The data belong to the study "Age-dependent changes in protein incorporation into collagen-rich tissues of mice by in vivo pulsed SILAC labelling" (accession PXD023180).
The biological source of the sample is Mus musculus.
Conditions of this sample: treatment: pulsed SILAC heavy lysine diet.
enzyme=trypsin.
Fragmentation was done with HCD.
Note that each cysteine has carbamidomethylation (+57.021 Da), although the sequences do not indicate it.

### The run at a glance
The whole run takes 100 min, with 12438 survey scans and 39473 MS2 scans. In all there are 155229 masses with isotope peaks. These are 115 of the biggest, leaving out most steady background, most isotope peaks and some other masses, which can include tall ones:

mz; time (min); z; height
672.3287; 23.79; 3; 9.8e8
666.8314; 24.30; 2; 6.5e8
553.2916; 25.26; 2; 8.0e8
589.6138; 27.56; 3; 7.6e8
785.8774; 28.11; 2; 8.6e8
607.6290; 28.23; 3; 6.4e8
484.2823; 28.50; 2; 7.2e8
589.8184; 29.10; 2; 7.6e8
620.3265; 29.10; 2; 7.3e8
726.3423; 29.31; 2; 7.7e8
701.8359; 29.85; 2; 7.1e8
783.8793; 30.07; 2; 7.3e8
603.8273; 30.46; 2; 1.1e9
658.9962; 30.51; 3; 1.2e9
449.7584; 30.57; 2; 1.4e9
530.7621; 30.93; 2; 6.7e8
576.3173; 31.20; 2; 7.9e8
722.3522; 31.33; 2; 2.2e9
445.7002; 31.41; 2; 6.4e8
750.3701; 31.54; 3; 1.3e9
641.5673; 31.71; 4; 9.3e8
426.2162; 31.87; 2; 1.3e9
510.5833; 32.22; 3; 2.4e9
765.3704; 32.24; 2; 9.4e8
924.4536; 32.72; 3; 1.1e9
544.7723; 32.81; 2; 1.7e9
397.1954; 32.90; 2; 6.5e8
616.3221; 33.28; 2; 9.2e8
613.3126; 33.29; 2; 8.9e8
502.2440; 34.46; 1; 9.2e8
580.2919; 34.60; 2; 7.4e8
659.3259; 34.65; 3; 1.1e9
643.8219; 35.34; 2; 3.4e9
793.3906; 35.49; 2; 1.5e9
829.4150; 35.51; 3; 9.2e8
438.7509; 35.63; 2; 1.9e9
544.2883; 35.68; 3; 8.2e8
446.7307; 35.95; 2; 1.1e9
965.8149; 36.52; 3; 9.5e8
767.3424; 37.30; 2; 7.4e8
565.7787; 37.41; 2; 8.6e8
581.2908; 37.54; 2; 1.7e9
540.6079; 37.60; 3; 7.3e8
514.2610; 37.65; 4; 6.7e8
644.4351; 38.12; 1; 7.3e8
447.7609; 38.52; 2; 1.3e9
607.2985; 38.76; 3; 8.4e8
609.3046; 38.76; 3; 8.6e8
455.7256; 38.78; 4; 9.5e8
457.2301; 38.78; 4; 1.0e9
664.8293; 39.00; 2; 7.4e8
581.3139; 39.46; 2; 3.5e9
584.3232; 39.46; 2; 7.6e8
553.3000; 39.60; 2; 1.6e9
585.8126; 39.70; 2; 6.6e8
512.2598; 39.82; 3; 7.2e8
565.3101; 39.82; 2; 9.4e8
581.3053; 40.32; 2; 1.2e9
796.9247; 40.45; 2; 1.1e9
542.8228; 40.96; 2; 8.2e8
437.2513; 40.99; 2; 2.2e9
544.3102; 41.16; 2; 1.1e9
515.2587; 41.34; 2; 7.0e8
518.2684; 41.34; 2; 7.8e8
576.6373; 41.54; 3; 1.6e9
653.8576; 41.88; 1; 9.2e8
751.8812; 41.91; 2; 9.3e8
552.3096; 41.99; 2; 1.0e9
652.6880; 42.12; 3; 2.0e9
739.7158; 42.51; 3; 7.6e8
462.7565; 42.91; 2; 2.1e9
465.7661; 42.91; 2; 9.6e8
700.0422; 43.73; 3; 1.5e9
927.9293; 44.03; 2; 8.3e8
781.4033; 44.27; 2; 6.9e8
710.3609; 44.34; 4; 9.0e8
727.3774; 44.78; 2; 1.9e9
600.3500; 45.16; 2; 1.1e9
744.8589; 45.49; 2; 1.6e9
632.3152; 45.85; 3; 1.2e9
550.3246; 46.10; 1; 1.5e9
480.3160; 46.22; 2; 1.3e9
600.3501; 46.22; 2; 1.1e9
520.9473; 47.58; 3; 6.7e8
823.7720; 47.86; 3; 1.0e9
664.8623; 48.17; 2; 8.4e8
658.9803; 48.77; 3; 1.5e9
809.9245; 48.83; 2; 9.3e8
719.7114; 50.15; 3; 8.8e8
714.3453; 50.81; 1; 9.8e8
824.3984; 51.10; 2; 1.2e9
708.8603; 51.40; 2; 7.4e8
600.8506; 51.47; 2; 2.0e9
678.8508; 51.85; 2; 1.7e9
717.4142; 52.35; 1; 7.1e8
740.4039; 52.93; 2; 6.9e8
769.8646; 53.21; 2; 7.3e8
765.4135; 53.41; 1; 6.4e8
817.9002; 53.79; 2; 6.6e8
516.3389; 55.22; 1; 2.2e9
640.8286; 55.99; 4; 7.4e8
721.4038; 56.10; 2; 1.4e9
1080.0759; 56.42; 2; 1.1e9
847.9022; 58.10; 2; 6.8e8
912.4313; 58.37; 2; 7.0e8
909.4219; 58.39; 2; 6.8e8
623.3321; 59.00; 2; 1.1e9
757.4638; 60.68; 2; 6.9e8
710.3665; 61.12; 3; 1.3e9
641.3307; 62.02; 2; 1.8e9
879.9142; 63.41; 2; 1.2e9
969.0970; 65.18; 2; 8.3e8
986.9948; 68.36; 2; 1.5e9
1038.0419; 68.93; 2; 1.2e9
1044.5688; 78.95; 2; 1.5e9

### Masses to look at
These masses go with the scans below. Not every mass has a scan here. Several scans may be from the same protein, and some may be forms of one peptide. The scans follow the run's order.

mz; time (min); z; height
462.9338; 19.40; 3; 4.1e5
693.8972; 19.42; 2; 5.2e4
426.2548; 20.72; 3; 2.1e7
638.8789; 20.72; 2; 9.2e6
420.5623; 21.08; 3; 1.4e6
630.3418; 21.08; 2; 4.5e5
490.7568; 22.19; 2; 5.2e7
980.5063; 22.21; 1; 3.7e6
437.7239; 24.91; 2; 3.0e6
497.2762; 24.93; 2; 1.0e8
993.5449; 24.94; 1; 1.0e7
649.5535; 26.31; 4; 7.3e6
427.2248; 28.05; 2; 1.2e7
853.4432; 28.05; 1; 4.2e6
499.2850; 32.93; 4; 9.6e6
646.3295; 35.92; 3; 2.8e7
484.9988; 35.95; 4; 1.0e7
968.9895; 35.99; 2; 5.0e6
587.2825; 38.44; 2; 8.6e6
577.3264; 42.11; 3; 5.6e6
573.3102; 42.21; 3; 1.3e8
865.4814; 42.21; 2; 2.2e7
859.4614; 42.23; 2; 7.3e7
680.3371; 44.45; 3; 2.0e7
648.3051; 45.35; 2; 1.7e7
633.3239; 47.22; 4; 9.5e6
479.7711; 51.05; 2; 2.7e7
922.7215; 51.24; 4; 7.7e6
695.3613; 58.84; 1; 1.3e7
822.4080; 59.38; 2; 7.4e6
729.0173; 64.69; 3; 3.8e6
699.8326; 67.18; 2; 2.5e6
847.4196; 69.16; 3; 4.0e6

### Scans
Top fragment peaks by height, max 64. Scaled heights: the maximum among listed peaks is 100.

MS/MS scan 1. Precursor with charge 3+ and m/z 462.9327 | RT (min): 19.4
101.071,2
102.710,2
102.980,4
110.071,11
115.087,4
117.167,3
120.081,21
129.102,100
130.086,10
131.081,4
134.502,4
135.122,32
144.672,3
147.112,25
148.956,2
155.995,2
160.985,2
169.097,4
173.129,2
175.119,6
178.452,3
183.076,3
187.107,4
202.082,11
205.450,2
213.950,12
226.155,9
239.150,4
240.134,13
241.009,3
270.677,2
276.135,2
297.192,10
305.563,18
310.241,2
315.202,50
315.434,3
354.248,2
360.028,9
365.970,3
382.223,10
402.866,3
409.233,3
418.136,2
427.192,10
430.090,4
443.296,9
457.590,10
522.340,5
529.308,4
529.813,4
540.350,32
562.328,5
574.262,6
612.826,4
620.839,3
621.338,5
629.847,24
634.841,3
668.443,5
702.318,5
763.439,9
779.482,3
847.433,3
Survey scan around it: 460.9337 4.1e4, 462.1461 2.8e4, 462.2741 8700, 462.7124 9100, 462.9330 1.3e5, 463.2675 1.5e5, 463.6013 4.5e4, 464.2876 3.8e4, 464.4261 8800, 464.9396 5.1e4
Peak annotations:
ion	m/z
y1	147.112
y3	315.202
y4	443.296
y5	540.350
y5++	270.677
y6	668.443
y9++	529.308
y11++	629.847
b7	847.433
b11++	620.839
y1-H2O	129.102
y1-NH3	130.086
y3-H2O	297.192
y7-NH3	779.482
y11-NH3++	621.338
b4-NH3	427.192
b5-NH3	574.262
b6-NH3	702.318
int KPK	354.248
immonium Q	101.071
immonium F	120.081
y9++ iso1	529.813
Possible identities:
  KSNNFQKPKPAK	0.99

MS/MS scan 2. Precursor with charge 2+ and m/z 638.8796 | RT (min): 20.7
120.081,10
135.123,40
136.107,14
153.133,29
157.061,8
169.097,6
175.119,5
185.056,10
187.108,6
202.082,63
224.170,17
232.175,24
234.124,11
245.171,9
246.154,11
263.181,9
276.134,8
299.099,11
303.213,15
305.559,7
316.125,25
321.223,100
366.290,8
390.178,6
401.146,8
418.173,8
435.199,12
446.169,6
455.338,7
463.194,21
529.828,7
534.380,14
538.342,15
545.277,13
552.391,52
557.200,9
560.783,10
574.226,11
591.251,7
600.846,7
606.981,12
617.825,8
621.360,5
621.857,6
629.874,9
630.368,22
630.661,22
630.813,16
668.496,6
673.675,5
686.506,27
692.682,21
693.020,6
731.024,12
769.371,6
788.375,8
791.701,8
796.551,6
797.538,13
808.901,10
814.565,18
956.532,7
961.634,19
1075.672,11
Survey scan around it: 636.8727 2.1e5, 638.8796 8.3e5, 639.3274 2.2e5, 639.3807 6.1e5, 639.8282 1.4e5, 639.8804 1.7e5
Peak annotations:
ion	m/z
y1	153.133
y2	224.170
y3	321.223
y4	455.338
y5	552.391
y6	686.506
y7	814.565
y8	961.634
y9	1075.672
y9++	538.342
b2	202.082
b3	316.125
b4	463.194
b5	591.251
b8	956.532
y1-H2O	135.123
y1-NH3	136.107
y3-H2O	303.213
y7-NH3	797.538
y9-NH3++	529.828
b2-NH3	185.056
b3-NH3	299.099
b4-NH3	446.169
b5-NH3	574.226
a4	435.199
precursor-H2O++	629.874
precursor-NH3++	630.368
int PA	169.097
int K(+6)P	232.175
int QK(+6)	263.181
int FQ	276.134
int K(+6)PK(+6)	366.290
int NFQ	390.178
immonium F	120.081
Possible identities:
  SNNFQK(+6)PK(+6)PAK(+6)	0.99

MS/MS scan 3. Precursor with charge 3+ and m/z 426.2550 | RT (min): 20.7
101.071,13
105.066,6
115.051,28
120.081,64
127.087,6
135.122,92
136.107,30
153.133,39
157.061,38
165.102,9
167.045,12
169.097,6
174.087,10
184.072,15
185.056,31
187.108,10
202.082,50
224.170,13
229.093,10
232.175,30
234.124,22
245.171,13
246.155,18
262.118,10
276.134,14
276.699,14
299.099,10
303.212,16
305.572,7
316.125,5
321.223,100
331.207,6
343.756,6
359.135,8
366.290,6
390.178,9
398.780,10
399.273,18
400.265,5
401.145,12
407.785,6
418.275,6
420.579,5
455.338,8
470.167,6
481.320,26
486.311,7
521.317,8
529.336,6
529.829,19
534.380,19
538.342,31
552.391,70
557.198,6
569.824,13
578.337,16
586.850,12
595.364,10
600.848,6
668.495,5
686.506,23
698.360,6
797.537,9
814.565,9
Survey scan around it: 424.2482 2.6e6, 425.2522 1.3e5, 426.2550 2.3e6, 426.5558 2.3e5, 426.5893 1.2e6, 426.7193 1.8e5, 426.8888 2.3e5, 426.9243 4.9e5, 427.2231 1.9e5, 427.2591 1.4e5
The same neutral mass as scan 2, in a different charge state and at about the same time. Shared peaks include that scan's y1, y2, y3, y4, y5, y6, y7 and y9++.
Peak annotations:
ion	m/z
y1	153.133
y2	224.170
y3	321.223
y4	455.338
y5	552.391
y5++	276.699
y6	686.506
y6++	343.756
y7	814.565
y7++	407.785
y8++	481.320
y9++	538.342
y10++	595.364
b2	202.082
b3	316.125
y1-H2O	135.122
y1-NH3	136.107
y3-H2O	303.212
y7-NH3	797.537
y7-NH3++	399.273
y9-NH3++	529.829
y10-NH3++	586.850
b2-H2O	184.072
b2-NH3	185.056
b3-NH3	299.099
a2	174.087
precursor-NH3+++	420.579
int PA	169.097
int NN	229.093
int K(+6)P	232.175
int NF-CO	234.124
int NF	262.118
int FQ	276.134
int K(+6)PK(+6)	366.290
int NFQ	390.178
int PK(+6)PA	400.265
immonium Q	101.071
immonium F	120.081
Possible identities:
  SNNFQK(+6)PK(+6)PAK(+6)	0.99

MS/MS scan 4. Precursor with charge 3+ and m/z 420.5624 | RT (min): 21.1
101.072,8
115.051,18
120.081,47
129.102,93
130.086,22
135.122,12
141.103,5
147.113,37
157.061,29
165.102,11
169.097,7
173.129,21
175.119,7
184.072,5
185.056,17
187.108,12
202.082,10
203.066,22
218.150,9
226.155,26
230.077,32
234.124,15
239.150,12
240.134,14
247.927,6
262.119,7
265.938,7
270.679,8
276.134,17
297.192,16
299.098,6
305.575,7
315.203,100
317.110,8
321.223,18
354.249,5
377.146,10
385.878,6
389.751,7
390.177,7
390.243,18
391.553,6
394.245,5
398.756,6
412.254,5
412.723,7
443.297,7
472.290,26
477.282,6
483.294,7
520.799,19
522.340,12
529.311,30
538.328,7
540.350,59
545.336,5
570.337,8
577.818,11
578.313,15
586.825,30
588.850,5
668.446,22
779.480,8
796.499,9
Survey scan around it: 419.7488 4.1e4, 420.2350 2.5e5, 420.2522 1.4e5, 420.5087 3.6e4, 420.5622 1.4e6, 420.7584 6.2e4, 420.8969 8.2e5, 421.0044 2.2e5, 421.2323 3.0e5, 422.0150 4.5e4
Compared with scan 1, this peptide measures about 127.11 Da lighter. Recurring here: scan 1's y1, y3, y4, y5, y5++, y6 and y9++.
Peak annotations:
ion	m/z
y1	147.113
y2	218.150
y3	315.203
y4	443.297
y5	540.350
y5++	270.679
y6	668.446
y7	796.499
y7++	398.756
y8++	472.290
y9++	529.311
y10++	586.825
y10+++	391.553
b2	203.066
b3	317.110
y1-H2O	129.102
y1-NH3	130.086
y3-H2O	297.192
y7-NH3	779.480
y7-NH3++	390.243
y9-NH3++	520.799
y10-NH3++	578.313
b2-H2O	185.056
b3-H2O	299.098
int PA-CO	141.103
int PA	169.097
int N(deam)N-CO	202.082
int KP	226.155
int N(deam)N	230.077
int NF-CO	234.124
int NF	262.119
int FQ	276.134
int KPK	354.249
int N(deam)NF	377.146
int NFQ	390.177
int PKPA	394.245
immonium Q	101.072
immonium F	120.081
Possible identities:
  SN(deam)NFQKPKPAK	0.85
  SNN(deam)FQKPKPAK	0.15
The doubt is over which residue is modified.

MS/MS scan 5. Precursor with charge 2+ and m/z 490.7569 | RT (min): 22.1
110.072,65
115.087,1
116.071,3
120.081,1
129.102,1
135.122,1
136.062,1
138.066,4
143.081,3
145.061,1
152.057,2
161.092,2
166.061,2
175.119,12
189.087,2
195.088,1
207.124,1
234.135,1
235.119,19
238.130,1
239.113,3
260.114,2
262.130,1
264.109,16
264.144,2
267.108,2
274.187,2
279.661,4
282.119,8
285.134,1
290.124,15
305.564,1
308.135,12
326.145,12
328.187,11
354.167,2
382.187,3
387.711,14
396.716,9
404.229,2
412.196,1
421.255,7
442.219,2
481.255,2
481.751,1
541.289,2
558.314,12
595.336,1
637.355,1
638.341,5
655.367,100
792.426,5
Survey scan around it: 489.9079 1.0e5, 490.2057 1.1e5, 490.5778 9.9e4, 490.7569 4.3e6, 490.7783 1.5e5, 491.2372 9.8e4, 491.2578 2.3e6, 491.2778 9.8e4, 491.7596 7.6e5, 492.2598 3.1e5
Peak annotations:
ion	m/z
y1	175.119
y2	274.187
y3	421.255
y4	558.314
y4++	279.661
y5	655.367
y5++	328.187
y6	792.426
y6++	396.716
b2	189.087
b3	326.145
b6++	354.167
y3-NH3	404.229
y4-NH3	541.289
y5-NH3	638.341
b3-H2O	308.135
a2	161.092
precursor-H2O++	481.751
int HP-CO	207.124
int HP	235.119
int TH	239.113
int HF	285.134
int PHF	382.187
int PHFV	481.255
immonium H	110.072
immonium F	120.081
Possible identities:
  STHPHFVR	0.99

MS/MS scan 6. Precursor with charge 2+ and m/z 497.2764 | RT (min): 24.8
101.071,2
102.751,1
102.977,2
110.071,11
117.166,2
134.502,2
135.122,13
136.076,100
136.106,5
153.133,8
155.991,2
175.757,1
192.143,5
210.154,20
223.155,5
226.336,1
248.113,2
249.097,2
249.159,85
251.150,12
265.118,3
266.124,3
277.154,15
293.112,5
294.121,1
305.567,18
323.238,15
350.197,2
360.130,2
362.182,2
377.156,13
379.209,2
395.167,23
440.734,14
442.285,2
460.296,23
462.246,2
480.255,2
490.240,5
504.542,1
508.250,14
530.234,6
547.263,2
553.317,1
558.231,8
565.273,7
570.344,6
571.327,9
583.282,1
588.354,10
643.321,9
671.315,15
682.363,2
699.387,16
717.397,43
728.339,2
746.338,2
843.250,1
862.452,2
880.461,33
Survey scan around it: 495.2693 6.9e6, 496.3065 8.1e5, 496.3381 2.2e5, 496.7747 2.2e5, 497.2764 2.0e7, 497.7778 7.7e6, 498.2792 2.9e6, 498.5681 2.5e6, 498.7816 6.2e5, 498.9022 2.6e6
Peak annotations:
ion	m/z
y1	153.133
y2	210.154
y3	323.238
y4	460.296
y5	588.354
y6	717.397
y7	880.461
y7++	440.734
b2	277.154
b5	671.315
y1-H2O	135.122
y1-NH3	136.106
y2-H2O	192.143
y4-H2O	442.285
y5-NH3	571.327
y6-H2O	699.387
y6-H2O++	350.197
y7-H2O	862.452
a2	249.159
a5	643.321
int HL-CO	223.155
int HL	251.150
int YE-CO	265.118
int QH	266.124
int YE	293.112
int EQH-H2O	377.156
int QHL	379.209
int EQH	395.167
int EQHL	508.250
int YEQH	558.231
immonium Q	101.071
immonium H	110.071
immonium Y	136.076
Possible identities:
  LYEQHLGK(+6)	0.99

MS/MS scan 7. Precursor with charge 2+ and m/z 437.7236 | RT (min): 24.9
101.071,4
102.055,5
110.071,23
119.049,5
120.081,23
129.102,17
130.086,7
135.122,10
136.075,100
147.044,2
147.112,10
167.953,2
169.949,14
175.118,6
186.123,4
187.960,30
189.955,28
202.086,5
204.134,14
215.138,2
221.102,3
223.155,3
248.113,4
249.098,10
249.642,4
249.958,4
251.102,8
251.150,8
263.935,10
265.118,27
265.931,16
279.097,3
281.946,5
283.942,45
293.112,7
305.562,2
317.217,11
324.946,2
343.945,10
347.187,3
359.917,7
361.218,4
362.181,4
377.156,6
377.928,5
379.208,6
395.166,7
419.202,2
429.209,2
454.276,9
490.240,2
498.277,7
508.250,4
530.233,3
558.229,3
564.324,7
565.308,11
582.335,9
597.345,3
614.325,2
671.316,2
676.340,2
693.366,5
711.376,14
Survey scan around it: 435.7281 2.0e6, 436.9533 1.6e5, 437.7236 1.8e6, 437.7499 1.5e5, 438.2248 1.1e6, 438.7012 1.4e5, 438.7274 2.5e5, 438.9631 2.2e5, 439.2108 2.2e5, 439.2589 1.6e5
Peak annotations:
ion	m/z
y1	147.112
y2	204.134
y3	317.217
y4	454.276
y5	582.335
y6	711.376
b2	293.112
b4	558.229
b5	671.316
y1-H2O	129.102
y1-NH3	130.086
y2-H2O	186.123
y5-NH3	565.308
y6-H2O	693.366
y6-H2O++	347.187
a2	265.118
a4	530.233
precursor-NH3++	429.209
int HL-CO	223.155
int HL	251.150
int EQH-H2O	377.156
int QHL	379.208
int EQH	395.166
int EQHL	508.250
immonium Q	101.071
immonium E	102.055
immonium H	110.071
immonium Y	136.075
Possible identities:
  YEQHLGK	0.99

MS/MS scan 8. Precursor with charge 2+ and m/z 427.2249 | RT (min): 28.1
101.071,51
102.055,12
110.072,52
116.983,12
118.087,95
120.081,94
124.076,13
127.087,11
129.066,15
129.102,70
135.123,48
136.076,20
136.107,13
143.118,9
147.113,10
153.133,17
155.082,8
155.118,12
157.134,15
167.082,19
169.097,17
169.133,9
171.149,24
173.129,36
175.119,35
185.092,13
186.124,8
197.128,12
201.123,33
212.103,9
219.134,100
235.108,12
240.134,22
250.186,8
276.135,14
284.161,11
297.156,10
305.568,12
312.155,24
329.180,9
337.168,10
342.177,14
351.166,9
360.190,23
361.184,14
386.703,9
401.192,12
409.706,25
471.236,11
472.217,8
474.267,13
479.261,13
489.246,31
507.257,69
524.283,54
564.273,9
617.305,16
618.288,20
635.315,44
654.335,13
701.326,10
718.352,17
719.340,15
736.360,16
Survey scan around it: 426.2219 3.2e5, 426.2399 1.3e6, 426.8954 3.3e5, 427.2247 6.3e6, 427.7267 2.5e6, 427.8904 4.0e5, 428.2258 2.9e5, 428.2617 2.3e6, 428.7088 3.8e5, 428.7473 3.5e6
Peak annotations:
ion	m/z
y1	118.087
y2	219.134
b2	186.124
b4	360.190
b5	507.257
b6	635.315
b7	736.360
y2-H2O	201.123
y3-H2O	329.180
b2-NH3	169.097
b4-H2O	342.177
b5-H2O	489.246
b6-H2O	617.305
b6-NH3	618.288
b7-H2O	718.352
b7-NH3	719.340
a5	479.261
int SF	235.108
int FQ	276.135
immonium Q	101.071
immonium F	120.081
Possible identities:
  KGSSFQTV	0.98

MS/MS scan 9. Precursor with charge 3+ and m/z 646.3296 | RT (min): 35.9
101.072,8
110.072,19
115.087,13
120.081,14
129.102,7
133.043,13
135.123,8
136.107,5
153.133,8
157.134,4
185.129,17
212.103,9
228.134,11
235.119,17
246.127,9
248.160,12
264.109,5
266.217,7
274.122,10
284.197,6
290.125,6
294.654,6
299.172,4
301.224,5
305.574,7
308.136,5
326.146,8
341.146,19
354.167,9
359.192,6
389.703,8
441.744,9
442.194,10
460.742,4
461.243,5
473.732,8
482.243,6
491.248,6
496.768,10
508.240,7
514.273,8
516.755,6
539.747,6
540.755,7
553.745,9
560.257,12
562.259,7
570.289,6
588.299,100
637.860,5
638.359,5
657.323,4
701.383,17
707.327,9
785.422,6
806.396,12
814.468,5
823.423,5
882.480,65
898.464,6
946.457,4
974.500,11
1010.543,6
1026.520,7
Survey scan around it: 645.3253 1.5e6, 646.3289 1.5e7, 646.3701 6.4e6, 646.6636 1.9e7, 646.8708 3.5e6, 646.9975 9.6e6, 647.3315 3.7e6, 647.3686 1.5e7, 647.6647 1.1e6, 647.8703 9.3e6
Peak annotations:
ion	m/z
y2	248.160
y4	491.248
y4++	246.127
y5	588.299
y5++	294.654
y6	701.383
y7	814.468
y8	974.500
b3	326.146
b4++	212.103
b5	560.257
b6	707.327
b6++	354.167
b7	806.396
b8++	482.243
b9++	562.259
y1-H2O	129.102
y3-H2O	359.192
y5-H2O	570.289
b3-H2O	308.136
b8-NH3	946.457
b8-NH3++	473.732
b9-NH3++	553.745
int HP	235.119
int CI	274.122
int PNE	341.146
int PNET	442.194
immonium H	110.072
immonium F	120.081
immonium C(cam)	133.043
Possible identities:
  STHPHFVR(cit)CIIPNETK	0.45
  STHPHFVR(cit)CLIPNETK	0.45
The sequence fits with Ile and with Leu.

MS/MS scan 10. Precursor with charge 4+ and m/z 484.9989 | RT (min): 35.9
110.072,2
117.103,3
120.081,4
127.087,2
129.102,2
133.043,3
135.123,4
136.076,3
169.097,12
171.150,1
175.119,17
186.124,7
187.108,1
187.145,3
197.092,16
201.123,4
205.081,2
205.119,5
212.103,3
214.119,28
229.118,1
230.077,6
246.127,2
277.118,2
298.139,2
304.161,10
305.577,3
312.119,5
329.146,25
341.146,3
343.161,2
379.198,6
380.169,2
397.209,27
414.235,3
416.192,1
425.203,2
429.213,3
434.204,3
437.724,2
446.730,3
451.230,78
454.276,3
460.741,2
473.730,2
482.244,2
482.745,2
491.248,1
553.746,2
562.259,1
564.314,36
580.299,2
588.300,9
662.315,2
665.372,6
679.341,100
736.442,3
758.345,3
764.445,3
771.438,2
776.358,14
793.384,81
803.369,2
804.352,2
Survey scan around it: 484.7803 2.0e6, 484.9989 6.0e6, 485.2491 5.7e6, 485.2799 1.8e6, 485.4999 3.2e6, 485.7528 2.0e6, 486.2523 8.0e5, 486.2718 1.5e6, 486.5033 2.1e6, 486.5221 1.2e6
Peak annotations: -
Possible identities: unknown

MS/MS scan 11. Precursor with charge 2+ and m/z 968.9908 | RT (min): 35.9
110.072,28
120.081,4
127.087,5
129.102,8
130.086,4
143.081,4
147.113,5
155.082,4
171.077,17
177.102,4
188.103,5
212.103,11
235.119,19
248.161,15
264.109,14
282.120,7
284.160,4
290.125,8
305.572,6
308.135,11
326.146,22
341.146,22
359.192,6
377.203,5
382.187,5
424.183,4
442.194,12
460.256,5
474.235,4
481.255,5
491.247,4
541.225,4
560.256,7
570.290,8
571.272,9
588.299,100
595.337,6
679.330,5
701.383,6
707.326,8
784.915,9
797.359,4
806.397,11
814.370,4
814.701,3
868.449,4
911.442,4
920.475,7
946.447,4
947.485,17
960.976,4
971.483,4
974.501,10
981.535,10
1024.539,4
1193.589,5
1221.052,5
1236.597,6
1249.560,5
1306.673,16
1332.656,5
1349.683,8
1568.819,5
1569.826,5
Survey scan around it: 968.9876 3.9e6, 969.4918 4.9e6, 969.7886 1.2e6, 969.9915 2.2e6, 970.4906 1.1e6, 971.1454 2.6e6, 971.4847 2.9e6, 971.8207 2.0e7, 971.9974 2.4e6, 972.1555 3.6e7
Peak annotations:
ion	m/z
y1	147.113
y2	248.161
y3	377.203
y4	491.247
y5	588.299
y6	701.383
y8	974.501
b3	326.146
b5	560.256
b6	707.326
b7	806.397
b10	1236.597
b11	1349.683
y1-H2O	129.102
y1-NH3	130.086
y3-H2O	359.192
y5-H2O	570.290
y5-NH3	571.272
b2-H2O	171.077
b3-H2O	308.135
b8-NH3	946.447
b11-NH3	1332.656
a6	679.330
int PN	212.103
int HP	235.119
int PNE	341.146
int PHF	382.187
int PNET	442.194
int PHFV	481.255
immonium H	110.072
immonium F	120.081
Possible identities:
  STHPHFVR(cit)CIIPNETK	0.45
  STHPHFVR(cit)CLIPNETK	0.45
The sequence fits with Ile and with Leu.

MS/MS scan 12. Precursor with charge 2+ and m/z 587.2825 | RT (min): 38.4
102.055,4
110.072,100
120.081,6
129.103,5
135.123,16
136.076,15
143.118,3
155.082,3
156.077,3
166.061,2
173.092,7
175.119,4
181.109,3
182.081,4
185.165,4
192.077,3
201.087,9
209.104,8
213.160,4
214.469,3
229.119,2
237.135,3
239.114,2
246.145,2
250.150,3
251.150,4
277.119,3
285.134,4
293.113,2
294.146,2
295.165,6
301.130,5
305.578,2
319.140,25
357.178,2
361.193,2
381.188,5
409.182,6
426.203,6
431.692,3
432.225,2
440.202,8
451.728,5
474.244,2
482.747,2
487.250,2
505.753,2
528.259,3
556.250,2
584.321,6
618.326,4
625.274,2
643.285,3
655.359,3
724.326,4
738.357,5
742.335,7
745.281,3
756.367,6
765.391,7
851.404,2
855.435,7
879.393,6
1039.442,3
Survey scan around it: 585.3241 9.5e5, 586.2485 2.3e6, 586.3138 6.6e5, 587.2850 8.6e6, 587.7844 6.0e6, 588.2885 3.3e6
Peak annotations:
ion	m/z
y1	182.081
y2	319.140
y5	618.326
y6	765.391
y7++	451.728
y8++	487.250
b2	201.087
b4	409.182
b5	556.250
b6	643.285
b7	756.367
b8	855.435
y2-H2O	301.130
b6-H2O	625.274
b7-H2O	738.357
a2	173.092
a4	381.188
a5	528.259
int AH-CO	181.109
int LV-CO	185.165
int AH	209.104
int LV	213.160
int VH	237.135
int HF	285.134
immonium E	102.055
immonium H	110.072
immonium F	120.081
immonium Y	136.076
Possible identities:
  AEAHFSLVHY	0.90

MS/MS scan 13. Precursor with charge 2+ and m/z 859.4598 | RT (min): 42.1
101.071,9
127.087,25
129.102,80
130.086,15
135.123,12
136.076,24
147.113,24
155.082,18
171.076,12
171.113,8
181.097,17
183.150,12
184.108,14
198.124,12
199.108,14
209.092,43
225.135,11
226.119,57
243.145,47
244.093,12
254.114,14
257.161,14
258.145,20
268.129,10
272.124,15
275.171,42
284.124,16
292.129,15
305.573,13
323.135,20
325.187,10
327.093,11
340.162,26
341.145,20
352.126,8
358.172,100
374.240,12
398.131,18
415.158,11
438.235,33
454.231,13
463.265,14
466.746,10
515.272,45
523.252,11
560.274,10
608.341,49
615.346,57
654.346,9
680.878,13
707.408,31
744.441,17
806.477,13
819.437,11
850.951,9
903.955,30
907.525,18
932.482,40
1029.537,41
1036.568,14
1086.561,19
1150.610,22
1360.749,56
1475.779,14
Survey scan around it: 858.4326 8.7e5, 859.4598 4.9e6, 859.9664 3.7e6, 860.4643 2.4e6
Peak annotations:
ion	m/z
y1	147.113
y2	275.171
y3	438.235
y5	608.341
y6	707.408
y7	806.477
y8	907.525
y9	1036.568
y10	1150.610
y12	1360.749
y12++	680.878
y13	1475.779
b2	243.145
b3	358.172
y1-H2O	129.102
y1-NH3	130.086
y2-H2O	257.161
y2-NH3	258.145
b2-H2O	225.135
b2-NH3	226.119
b3-H2O	340.162
b3-NH3	341.145
precursor-NH3++	850.951
int GL	171.113
int NE	244.093
int YQ	292.129
int PLN	325.187
int PLNE	454.231
int PLNETV	654.346
immonium Q	101.071
immonium Y	136.076
Possible identities:
  NKDPLNETVVGLYQK	0.99

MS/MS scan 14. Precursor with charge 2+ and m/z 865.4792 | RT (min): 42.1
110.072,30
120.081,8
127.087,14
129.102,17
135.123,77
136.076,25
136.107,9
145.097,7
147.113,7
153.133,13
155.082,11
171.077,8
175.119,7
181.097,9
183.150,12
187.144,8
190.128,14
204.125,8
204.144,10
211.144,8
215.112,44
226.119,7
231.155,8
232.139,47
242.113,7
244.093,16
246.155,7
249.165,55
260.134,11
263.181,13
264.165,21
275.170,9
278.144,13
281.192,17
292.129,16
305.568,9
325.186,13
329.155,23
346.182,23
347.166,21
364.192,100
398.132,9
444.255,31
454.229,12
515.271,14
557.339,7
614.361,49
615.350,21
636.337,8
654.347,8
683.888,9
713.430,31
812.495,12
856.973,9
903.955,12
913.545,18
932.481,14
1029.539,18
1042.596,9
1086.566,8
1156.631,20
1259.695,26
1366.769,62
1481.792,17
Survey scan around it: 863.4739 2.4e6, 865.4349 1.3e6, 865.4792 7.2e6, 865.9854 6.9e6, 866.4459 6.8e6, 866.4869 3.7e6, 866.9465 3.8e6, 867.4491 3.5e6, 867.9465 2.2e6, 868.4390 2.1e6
Peak annotations:
ion	m/z
y1	153.133
y2	281.192
y3	444.255
y4	557.339
y5	614.361
y6	713.430
y7	812.495
y8	913.545
y9	1042.596
y10	1156.631
y12	1366.769
y12++	683.888
y13	1481.792
b2	249.165
b3	364.192
y1-H2O	135.123
y1-NH3	136.107
y2-H2O	263.181
y2-NH3	264.165
b2-H2O	231.155
b2-NH3	232.139
b3-H2O	346.182
b3-NH3	347.166
precursor-NH3++	856.973
int PL-CO	183.150
int PL	211.144
int NE	244.093
int YQ	292.129
int PLN	325.186
int PLNE	454.229
int PLNETV	654.347
immonium Y	136.076
Possible identities:
  NK(+6)DPLNETVVGLYQK(+6)	0.99

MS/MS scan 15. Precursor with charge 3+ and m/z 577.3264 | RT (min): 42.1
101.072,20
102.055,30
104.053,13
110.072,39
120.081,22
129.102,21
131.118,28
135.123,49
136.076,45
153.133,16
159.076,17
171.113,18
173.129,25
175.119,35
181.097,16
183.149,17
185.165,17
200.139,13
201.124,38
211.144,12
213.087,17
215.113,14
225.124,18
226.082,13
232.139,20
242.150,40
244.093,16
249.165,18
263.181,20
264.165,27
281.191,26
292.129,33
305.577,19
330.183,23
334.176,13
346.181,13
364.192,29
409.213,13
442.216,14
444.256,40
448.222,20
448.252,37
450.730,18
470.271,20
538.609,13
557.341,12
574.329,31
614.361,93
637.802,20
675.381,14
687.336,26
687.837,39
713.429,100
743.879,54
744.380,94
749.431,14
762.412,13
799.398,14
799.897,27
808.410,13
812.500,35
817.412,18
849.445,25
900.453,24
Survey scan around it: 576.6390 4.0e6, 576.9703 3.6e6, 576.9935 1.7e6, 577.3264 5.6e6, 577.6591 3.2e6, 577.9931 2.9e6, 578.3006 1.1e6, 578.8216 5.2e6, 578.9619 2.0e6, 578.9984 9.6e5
The same neutral mass as scan 14, in a different charge state and at about the same time. Recurring here: scan 14's b3, y1, y2, y3, y4, y5, y6 and y7.
Peak annotations:
ion	m/z
y1	153.133
y2	281.191
y3	444.256
y4	557.341
y5	614.361
y6	713.429
y7	812.500
b2	249.165
b3	364.192
b5	574.329
b7	817.412
b7++	409.213
y1-H2O	135.123
y2-H2O	263.181
y2-NH3	264.165
y12-NH3++	675.381
b2-NH3	232.139
b3-H2O	346.181
b7-H2O	799.398
b8-H2O	900.453
b8-H2O++	450.730
int GLY	334.176
immonium Q	101.072
immonium E	102.055
immonium Y	136.076
Possible identities:
  NK(+6)DPLNETVVGLYQK(+6)	0.90

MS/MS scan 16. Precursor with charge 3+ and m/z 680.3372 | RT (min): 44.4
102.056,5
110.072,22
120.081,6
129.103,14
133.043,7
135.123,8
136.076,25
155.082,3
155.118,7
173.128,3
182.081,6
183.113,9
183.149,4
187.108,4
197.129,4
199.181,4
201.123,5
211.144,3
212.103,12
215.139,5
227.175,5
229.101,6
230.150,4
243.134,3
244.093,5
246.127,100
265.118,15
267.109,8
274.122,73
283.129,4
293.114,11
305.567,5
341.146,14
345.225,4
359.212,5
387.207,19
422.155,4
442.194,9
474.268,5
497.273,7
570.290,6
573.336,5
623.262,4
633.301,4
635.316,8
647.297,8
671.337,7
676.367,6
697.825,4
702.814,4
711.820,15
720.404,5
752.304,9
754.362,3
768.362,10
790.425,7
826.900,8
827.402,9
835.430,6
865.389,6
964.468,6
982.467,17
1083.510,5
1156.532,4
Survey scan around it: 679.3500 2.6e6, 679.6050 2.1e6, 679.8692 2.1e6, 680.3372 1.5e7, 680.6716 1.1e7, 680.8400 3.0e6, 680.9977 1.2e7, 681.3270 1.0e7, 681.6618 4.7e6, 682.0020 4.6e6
Peak annotations:
ion	m/z
y4	497.273
y9	982.467
y10	1083.510
y15++	826.900
b2	274.122
b3	387.207
a1	133.043
a2	246.127
a3	359.212
int PG	155.082
int IP-CO	183.149
int II-CO	199.181
int IP	211.144
int PN	212.103
int EL-CO	215.139
int II	227.175
int TK	230.150
int EL	243.134
int NE	244.093
int EH	267.109
int PNE	341.146
int PNET	442.194
int PNETK	570.290
int PGAMEH	623.262
int PNETKT	671.337
immonium E	102.056
immonium H	110.072
y15++ iso1	827.402
Possible identities:
  CIIPNETKTPGAMEHELV	0.45
  CLIPNETKTPGAMEHELV	0.45
The sequence fits with Ile and with Leu.

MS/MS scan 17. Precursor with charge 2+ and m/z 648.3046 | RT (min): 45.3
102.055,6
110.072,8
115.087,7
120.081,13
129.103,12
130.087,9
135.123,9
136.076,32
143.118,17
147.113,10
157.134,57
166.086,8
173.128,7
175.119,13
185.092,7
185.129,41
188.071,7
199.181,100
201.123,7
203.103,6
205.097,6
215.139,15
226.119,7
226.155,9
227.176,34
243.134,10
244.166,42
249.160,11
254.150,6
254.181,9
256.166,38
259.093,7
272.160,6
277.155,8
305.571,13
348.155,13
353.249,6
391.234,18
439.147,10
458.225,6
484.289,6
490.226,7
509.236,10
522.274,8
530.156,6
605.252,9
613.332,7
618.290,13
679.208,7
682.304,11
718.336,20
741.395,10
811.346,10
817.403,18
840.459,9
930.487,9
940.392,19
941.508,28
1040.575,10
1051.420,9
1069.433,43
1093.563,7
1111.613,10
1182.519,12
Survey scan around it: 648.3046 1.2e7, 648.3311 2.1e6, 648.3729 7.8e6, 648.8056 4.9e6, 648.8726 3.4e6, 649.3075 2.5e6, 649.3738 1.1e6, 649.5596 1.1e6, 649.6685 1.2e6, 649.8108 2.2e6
Peak annotations:
ion	m/z
y1	147.113
y2	244.166
y3	391.234
y4	522.274
y5	682.304
y6	811.346
y7	940.392
y8	1069.433
y9	1182.519
b2	227.176
y1-H2O	129.103
y1-NH3	130.087
y2-H2O	226.155
y8-H2O	1051.420
a2	199.181
int CMF	439.147
immonium E	102.055
immonium F	120.081
Possible identities:
  ILEEECMFPK	0.99

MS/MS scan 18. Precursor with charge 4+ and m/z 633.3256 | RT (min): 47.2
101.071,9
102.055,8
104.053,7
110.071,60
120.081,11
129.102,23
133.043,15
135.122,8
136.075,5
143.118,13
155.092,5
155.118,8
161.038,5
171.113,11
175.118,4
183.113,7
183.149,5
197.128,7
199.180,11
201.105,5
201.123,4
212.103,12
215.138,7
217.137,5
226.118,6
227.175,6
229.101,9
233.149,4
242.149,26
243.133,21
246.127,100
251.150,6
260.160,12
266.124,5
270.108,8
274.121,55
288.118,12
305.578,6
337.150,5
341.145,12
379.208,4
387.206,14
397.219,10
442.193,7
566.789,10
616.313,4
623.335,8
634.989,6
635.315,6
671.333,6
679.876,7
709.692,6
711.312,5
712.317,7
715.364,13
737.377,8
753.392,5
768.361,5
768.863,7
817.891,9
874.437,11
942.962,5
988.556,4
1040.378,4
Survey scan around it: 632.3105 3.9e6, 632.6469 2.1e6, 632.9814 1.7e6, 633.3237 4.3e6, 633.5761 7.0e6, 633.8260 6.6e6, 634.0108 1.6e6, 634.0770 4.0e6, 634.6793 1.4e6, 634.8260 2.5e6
Peak annotations:
ion	m/z
y2	260.160
y3	397.219
y8	988.556
y13++	737.377
y19+++	715.364
b2	274.121
b3	387.206
y2-H2O	242.149
y2-NH3	243.133
y3-H2O	379.208
y10-NH3++	616.313
a1	133.043
a2	246.127
int II-CO	199.180
int PN	212.103
int PGA	226.118
int II	227.175
int LH	251.150
int HQ	266.124
int PNE	341.145
int PNET	442.193
int PNETKT	671.333
immonium Q	101.071
immonium E	102.055
immonium M	104.053
immonium H	110.071
Possible identities:
  CIIPNETKTPGAMEHELVLHQL	0.45
  CLIPNETKTPGAMEHELVLHQL	0.45
The sequence fits with Ile and with Leu.

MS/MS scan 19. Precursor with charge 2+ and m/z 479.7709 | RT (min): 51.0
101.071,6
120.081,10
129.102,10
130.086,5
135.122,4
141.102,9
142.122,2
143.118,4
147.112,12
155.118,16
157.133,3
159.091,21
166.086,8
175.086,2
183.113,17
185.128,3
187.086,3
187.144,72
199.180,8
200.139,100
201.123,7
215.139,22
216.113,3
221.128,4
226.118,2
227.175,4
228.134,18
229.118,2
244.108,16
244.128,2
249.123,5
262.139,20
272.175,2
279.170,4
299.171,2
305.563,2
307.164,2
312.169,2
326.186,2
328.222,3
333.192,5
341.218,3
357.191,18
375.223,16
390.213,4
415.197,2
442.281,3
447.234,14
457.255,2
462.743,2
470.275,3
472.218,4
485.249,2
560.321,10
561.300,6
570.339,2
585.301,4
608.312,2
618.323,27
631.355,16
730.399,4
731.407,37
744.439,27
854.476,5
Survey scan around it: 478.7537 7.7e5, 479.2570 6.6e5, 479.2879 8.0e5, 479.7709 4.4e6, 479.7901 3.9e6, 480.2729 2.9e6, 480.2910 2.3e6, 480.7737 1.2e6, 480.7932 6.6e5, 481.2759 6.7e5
Peak annotations:
ion	m/z
y1	147.112
y2	262.139
y3	375.223
y4	561.300
y5	618.323
y6	731.407
b2	228.134
b3	341.218
y1-H2O	129.102
y1-NH3	130.086
y2-H2O	244.128
a2	200.139
int II-CO	199.180
int LD-CO	201.123
int GW-CO	216.113
int II	227.175
int LD	229.118
int GW	244.108
int IGW	357.191
int WLD	415.197
int IIGW	470.275
int GWLD	472.218
immonium W	159.091
Possible identities:
  NIIGWLDK	0.99

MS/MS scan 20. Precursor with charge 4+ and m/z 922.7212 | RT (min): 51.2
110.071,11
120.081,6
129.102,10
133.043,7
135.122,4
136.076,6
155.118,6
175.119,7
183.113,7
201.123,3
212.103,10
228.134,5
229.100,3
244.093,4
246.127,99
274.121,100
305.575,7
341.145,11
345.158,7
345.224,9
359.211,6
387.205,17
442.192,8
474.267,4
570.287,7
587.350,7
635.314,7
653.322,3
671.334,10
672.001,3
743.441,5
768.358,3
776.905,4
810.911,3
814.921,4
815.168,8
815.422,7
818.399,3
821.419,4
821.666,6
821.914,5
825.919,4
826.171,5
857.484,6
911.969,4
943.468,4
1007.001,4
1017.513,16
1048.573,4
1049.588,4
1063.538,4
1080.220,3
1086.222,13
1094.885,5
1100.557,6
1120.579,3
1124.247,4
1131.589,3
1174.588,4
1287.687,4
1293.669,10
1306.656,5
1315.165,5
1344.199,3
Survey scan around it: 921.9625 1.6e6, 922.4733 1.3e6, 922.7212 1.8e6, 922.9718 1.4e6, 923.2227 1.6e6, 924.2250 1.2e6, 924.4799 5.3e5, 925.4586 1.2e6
Peak annotations:
ion	m/z
y1	175.119
y3	345.224
y4	474.267
y5	587.350
y7	743.441
y10	1174.588
y11	1287.687
y13++	776.905
y23++	1315.165
y29+++	1100.557
b2	274.121
b3	387.205
b24+++	943.468
y23-NH3++	1306.656
a1	133.043
a2	246.127
a3	359.211
int PN	212.103
int NE	244.093
int PNE	341.145
int PNET	442.192
int PNETK	570.287
int PNETKT	671.334
immonium H	110.071
Possible identities:
  CIIPNETKTPGAMEHELVLHQLRCN(deam)GVLEGIR selected as M+2	0.45
  CIIPNETKTPGAMEHELVLHQ(deam)LRCNGVLEGIR selected as M+2	0.40

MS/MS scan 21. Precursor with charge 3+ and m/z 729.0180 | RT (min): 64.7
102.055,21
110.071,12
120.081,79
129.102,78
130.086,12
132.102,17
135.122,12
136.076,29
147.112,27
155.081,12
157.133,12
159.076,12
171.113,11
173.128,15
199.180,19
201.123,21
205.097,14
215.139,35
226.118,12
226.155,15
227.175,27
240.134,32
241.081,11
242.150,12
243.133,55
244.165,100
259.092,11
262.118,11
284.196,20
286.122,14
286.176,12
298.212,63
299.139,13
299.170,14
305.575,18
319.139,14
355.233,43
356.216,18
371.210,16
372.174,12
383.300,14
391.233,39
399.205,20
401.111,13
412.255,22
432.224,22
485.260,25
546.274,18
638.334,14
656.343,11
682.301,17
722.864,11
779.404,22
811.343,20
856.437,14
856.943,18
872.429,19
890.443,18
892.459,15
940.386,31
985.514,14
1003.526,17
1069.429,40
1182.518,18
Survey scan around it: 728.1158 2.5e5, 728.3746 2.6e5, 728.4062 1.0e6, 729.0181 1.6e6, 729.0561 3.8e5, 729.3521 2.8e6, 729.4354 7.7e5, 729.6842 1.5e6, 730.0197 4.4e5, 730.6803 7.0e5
Compared with scan 17, the neutral mass is about 889.44 Da heavier. Recurring here: that scan's y1, y2, y3, y5, y6, y7, y8 and y9.
Peak annotations:
ion	m/z
y1	147.112
y2	244.165
y3	391.233
y5	682.301
y6	811.343
y7	940.386
y8	1069.429
y9	1182.518
b6	656.343
b8	890.443
b9	1003.526
y1-H2O	129.102
y1-NH3	130.086
y2-H2O	226.155
b2-H2O	240.134
b6-H2O	638.334
b8-H2O	872.429
b9-H2O	985.514
a1	102.055
int PMG	286.122
int ILE	356.216
int LEE	372.174
int PMGI	399.205
int ILEE	485.260
int PMGIF	546.274
immonium F	120.081
Possible identities:
  EKPMGIFSILEEECMFPK	0.99

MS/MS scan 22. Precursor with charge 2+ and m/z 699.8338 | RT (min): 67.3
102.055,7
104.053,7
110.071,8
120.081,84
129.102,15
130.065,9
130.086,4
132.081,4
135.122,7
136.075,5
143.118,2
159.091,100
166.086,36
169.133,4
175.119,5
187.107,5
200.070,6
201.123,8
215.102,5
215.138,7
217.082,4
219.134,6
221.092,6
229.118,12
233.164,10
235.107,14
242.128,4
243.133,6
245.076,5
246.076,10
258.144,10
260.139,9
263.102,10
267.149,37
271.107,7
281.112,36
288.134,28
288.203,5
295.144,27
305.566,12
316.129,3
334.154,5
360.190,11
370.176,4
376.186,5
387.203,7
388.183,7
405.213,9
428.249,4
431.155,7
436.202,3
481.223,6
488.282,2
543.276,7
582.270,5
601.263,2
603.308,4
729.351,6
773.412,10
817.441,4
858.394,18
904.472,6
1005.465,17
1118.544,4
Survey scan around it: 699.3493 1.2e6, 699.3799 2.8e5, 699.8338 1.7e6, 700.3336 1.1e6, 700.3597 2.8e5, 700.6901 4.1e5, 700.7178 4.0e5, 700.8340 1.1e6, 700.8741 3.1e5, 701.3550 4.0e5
Peak annotations:
ion	m/z
y1	166.086
y2	281.112
b2	258.144
b4	428.249
b5	543.276
b6	729.351
b7	858.394
b8	1005.465
b9	1118.544
y2-H2O	263.102
y3-H2O	376.186
int ID-CO	201.123
int ID	229.118
int WE-CO	288.134
int WE	316.129
int DWE	431.155
immonium E	102.055
immonium F	120.081
immonium W	159.091
Possible identities:
  KEGIDWEFIDF	0.99

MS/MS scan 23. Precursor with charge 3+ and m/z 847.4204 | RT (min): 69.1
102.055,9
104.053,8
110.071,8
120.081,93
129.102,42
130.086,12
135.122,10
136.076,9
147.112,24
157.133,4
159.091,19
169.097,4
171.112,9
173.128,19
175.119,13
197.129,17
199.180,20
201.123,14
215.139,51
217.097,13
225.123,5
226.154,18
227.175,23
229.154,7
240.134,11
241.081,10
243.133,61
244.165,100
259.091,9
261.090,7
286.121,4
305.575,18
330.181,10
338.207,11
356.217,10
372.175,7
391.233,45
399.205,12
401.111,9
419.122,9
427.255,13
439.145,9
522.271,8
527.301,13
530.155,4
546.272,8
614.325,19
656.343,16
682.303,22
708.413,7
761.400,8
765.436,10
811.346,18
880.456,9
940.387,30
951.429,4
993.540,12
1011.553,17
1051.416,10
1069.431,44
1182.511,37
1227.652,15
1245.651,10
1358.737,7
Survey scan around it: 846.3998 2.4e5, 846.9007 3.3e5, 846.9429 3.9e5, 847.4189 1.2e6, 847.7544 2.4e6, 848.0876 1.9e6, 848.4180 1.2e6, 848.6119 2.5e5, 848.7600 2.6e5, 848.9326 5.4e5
Against scan 21, this peptide measures about 355.21 Da heavier. Recurring here: scan 21's y1, y2, y3, y5, y6, y7, y8 and y9. Shifted by that mass: that scan's b6 to 1011.553 (b9 here), b8 to 1245.651 (b11 here), b9 to 1358.737 (b12 here).
Peak annotations:
ion	m/z
y1	147.112
y2	244.165
y3	391.233
y4	522.271
y5	682.303
y6	811.346
y7	940.387
y8	1069.431
y9	1182.511
b2	243.133
b3	356.217
b9	1011.553
b11	1245.651
b12	1358.737
y1-H2O	129.102
y1-NH3	130.086
y2-H2O	226.154
y8-H2O	1051.416
b2-H2O	225.123
b3-H2O	338.207
b8-H2O	880.456
b9-H2O	993.540
b11-H2O	1227.652
b11-H2O++	614.325
a1	102.055
a2	215.139
int GI	171.112
int SI-CO	173.128
int LI-CO	199.180
int SI	201.123
int LI	227.175
int EE-H2O	241.081
int EE	259.091
int PMG	286.121
int LEE	372.175
int PMGI	399.205
int EEC-H2O	401.111
int EEC	419.122
int CMF	439.145
int PMGIF	546.272
immonium M	104.053
immonium F	120.081
Possible identities:
  ELIEKPMGIFSILEEECMFPK	0.99

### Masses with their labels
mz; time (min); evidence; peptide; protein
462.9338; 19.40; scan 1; KSNNFQKPKPAK; Myh4 (or a close relative)
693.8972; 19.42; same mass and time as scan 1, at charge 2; KSNNFQKPKPAK; Myh4 (or a close relative)
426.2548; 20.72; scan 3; SNNFQK(+6)PK(+6)PAK(+6); Myh4 (or a close relative)
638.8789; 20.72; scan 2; SNNFQK(+6)PK(+6)PAK(+6); Myh4 (or a close relative)
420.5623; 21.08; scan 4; SN(deam)NFQKPKPAK (site uncertain); Myh4 (or a close relative)
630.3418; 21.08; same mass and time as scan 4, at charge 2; SN(deam)NFQKPKPAK (site uncertain); Myh4 (or a close relative)
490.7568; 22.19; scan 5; STHPHFVR; Myh4 (or a close relative)
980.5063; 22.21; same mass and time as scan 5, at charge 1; STHPHFVR; Myh4 (or a close relative)
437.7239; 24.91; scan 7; YEQHLGK; Myh4 (or a close relative)
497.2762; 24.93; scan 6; LYEQHLGK(+6); Myh4 (or a close relative)
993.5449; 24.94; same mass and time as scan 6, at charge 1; LYEQHLGK(+6); Myh4 (or a close relative)
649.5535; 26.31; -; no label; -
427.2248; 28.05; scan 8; KGSSFQTV; Myh4 (or a close relative)
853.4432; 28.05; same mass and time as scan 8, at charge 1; KGSSFQTV; Myh4 (or a close relative)
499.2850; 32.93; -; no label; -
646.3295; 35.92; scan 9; STHPHFVR(cit)CIIPNETK (I or L uncertain); Myh4 (or a close relative)
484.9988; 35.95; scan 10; no label; -
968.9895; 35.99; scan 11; STHPHFVR(cit)CIIPNETK (I or L uncertain); Myh4 (or a close relative)
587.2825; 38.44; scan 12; AEAHFSLVHY; Myh4 (or a close relative)
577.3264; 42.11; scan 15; NK(+6)DPLNETVVGLYQK(+6); Myh4 (or a close relative)
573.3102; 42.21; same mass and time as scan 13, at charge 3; NKDPLNETVVGLYQK; Myh4 (or a close relative)
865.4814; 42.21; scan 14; NK(+6)DPLNETVVGLYQK(+6); Myh4 (or a close relative)
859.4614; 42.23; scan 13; NKDPLNETVVGLYQK; Myh4 (or a close relative)
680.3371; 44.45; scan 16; CIIPNETKTPGAMEHELV (I or L uncertain); Myh4 (or a close relative)
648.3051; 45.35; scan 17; ILEEECMFPK; Myh4 (or a close relative)
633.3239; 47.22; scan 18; CIIPNETKTPGAMEHELVLHQL (I or L uncertain); Myh4 (or a close relative)
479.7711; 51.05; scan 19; NIIGWLDK; Myh4
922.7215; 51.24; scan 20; CIIPNETKTPGAMEHELVLHQLRCN(deam)GVLEGIR selected as M+2 (uncertain); Myh4 (or a close relative)
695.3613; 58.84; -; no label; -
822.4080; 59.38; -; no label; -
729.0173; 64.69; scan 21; EKPMGIFSILEEECMFPK; Myh4 (or a close relative)
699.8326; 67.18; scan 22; KEGIDWEFIDF; Myh4
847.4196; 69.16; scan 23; ELIEKPMGIFSILEEECMFPK; Myh4 (or a close relative)

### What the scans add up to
- Scans 1, 2, 3, 4, 5, 6, 7, 8, 9, 11, 12, 13, 14, 15, 16, 17, 18, 19, 20, 21, 22 and 23: 17 peptides of Myosin-4 (Myh4, Q5SX39). These scans cover residues 506-516, 525-545, 555-573, 576-585, 592-614, 644-651 and 668-707 of its 1939 residues. 15 of the peptides could also come from a close relative.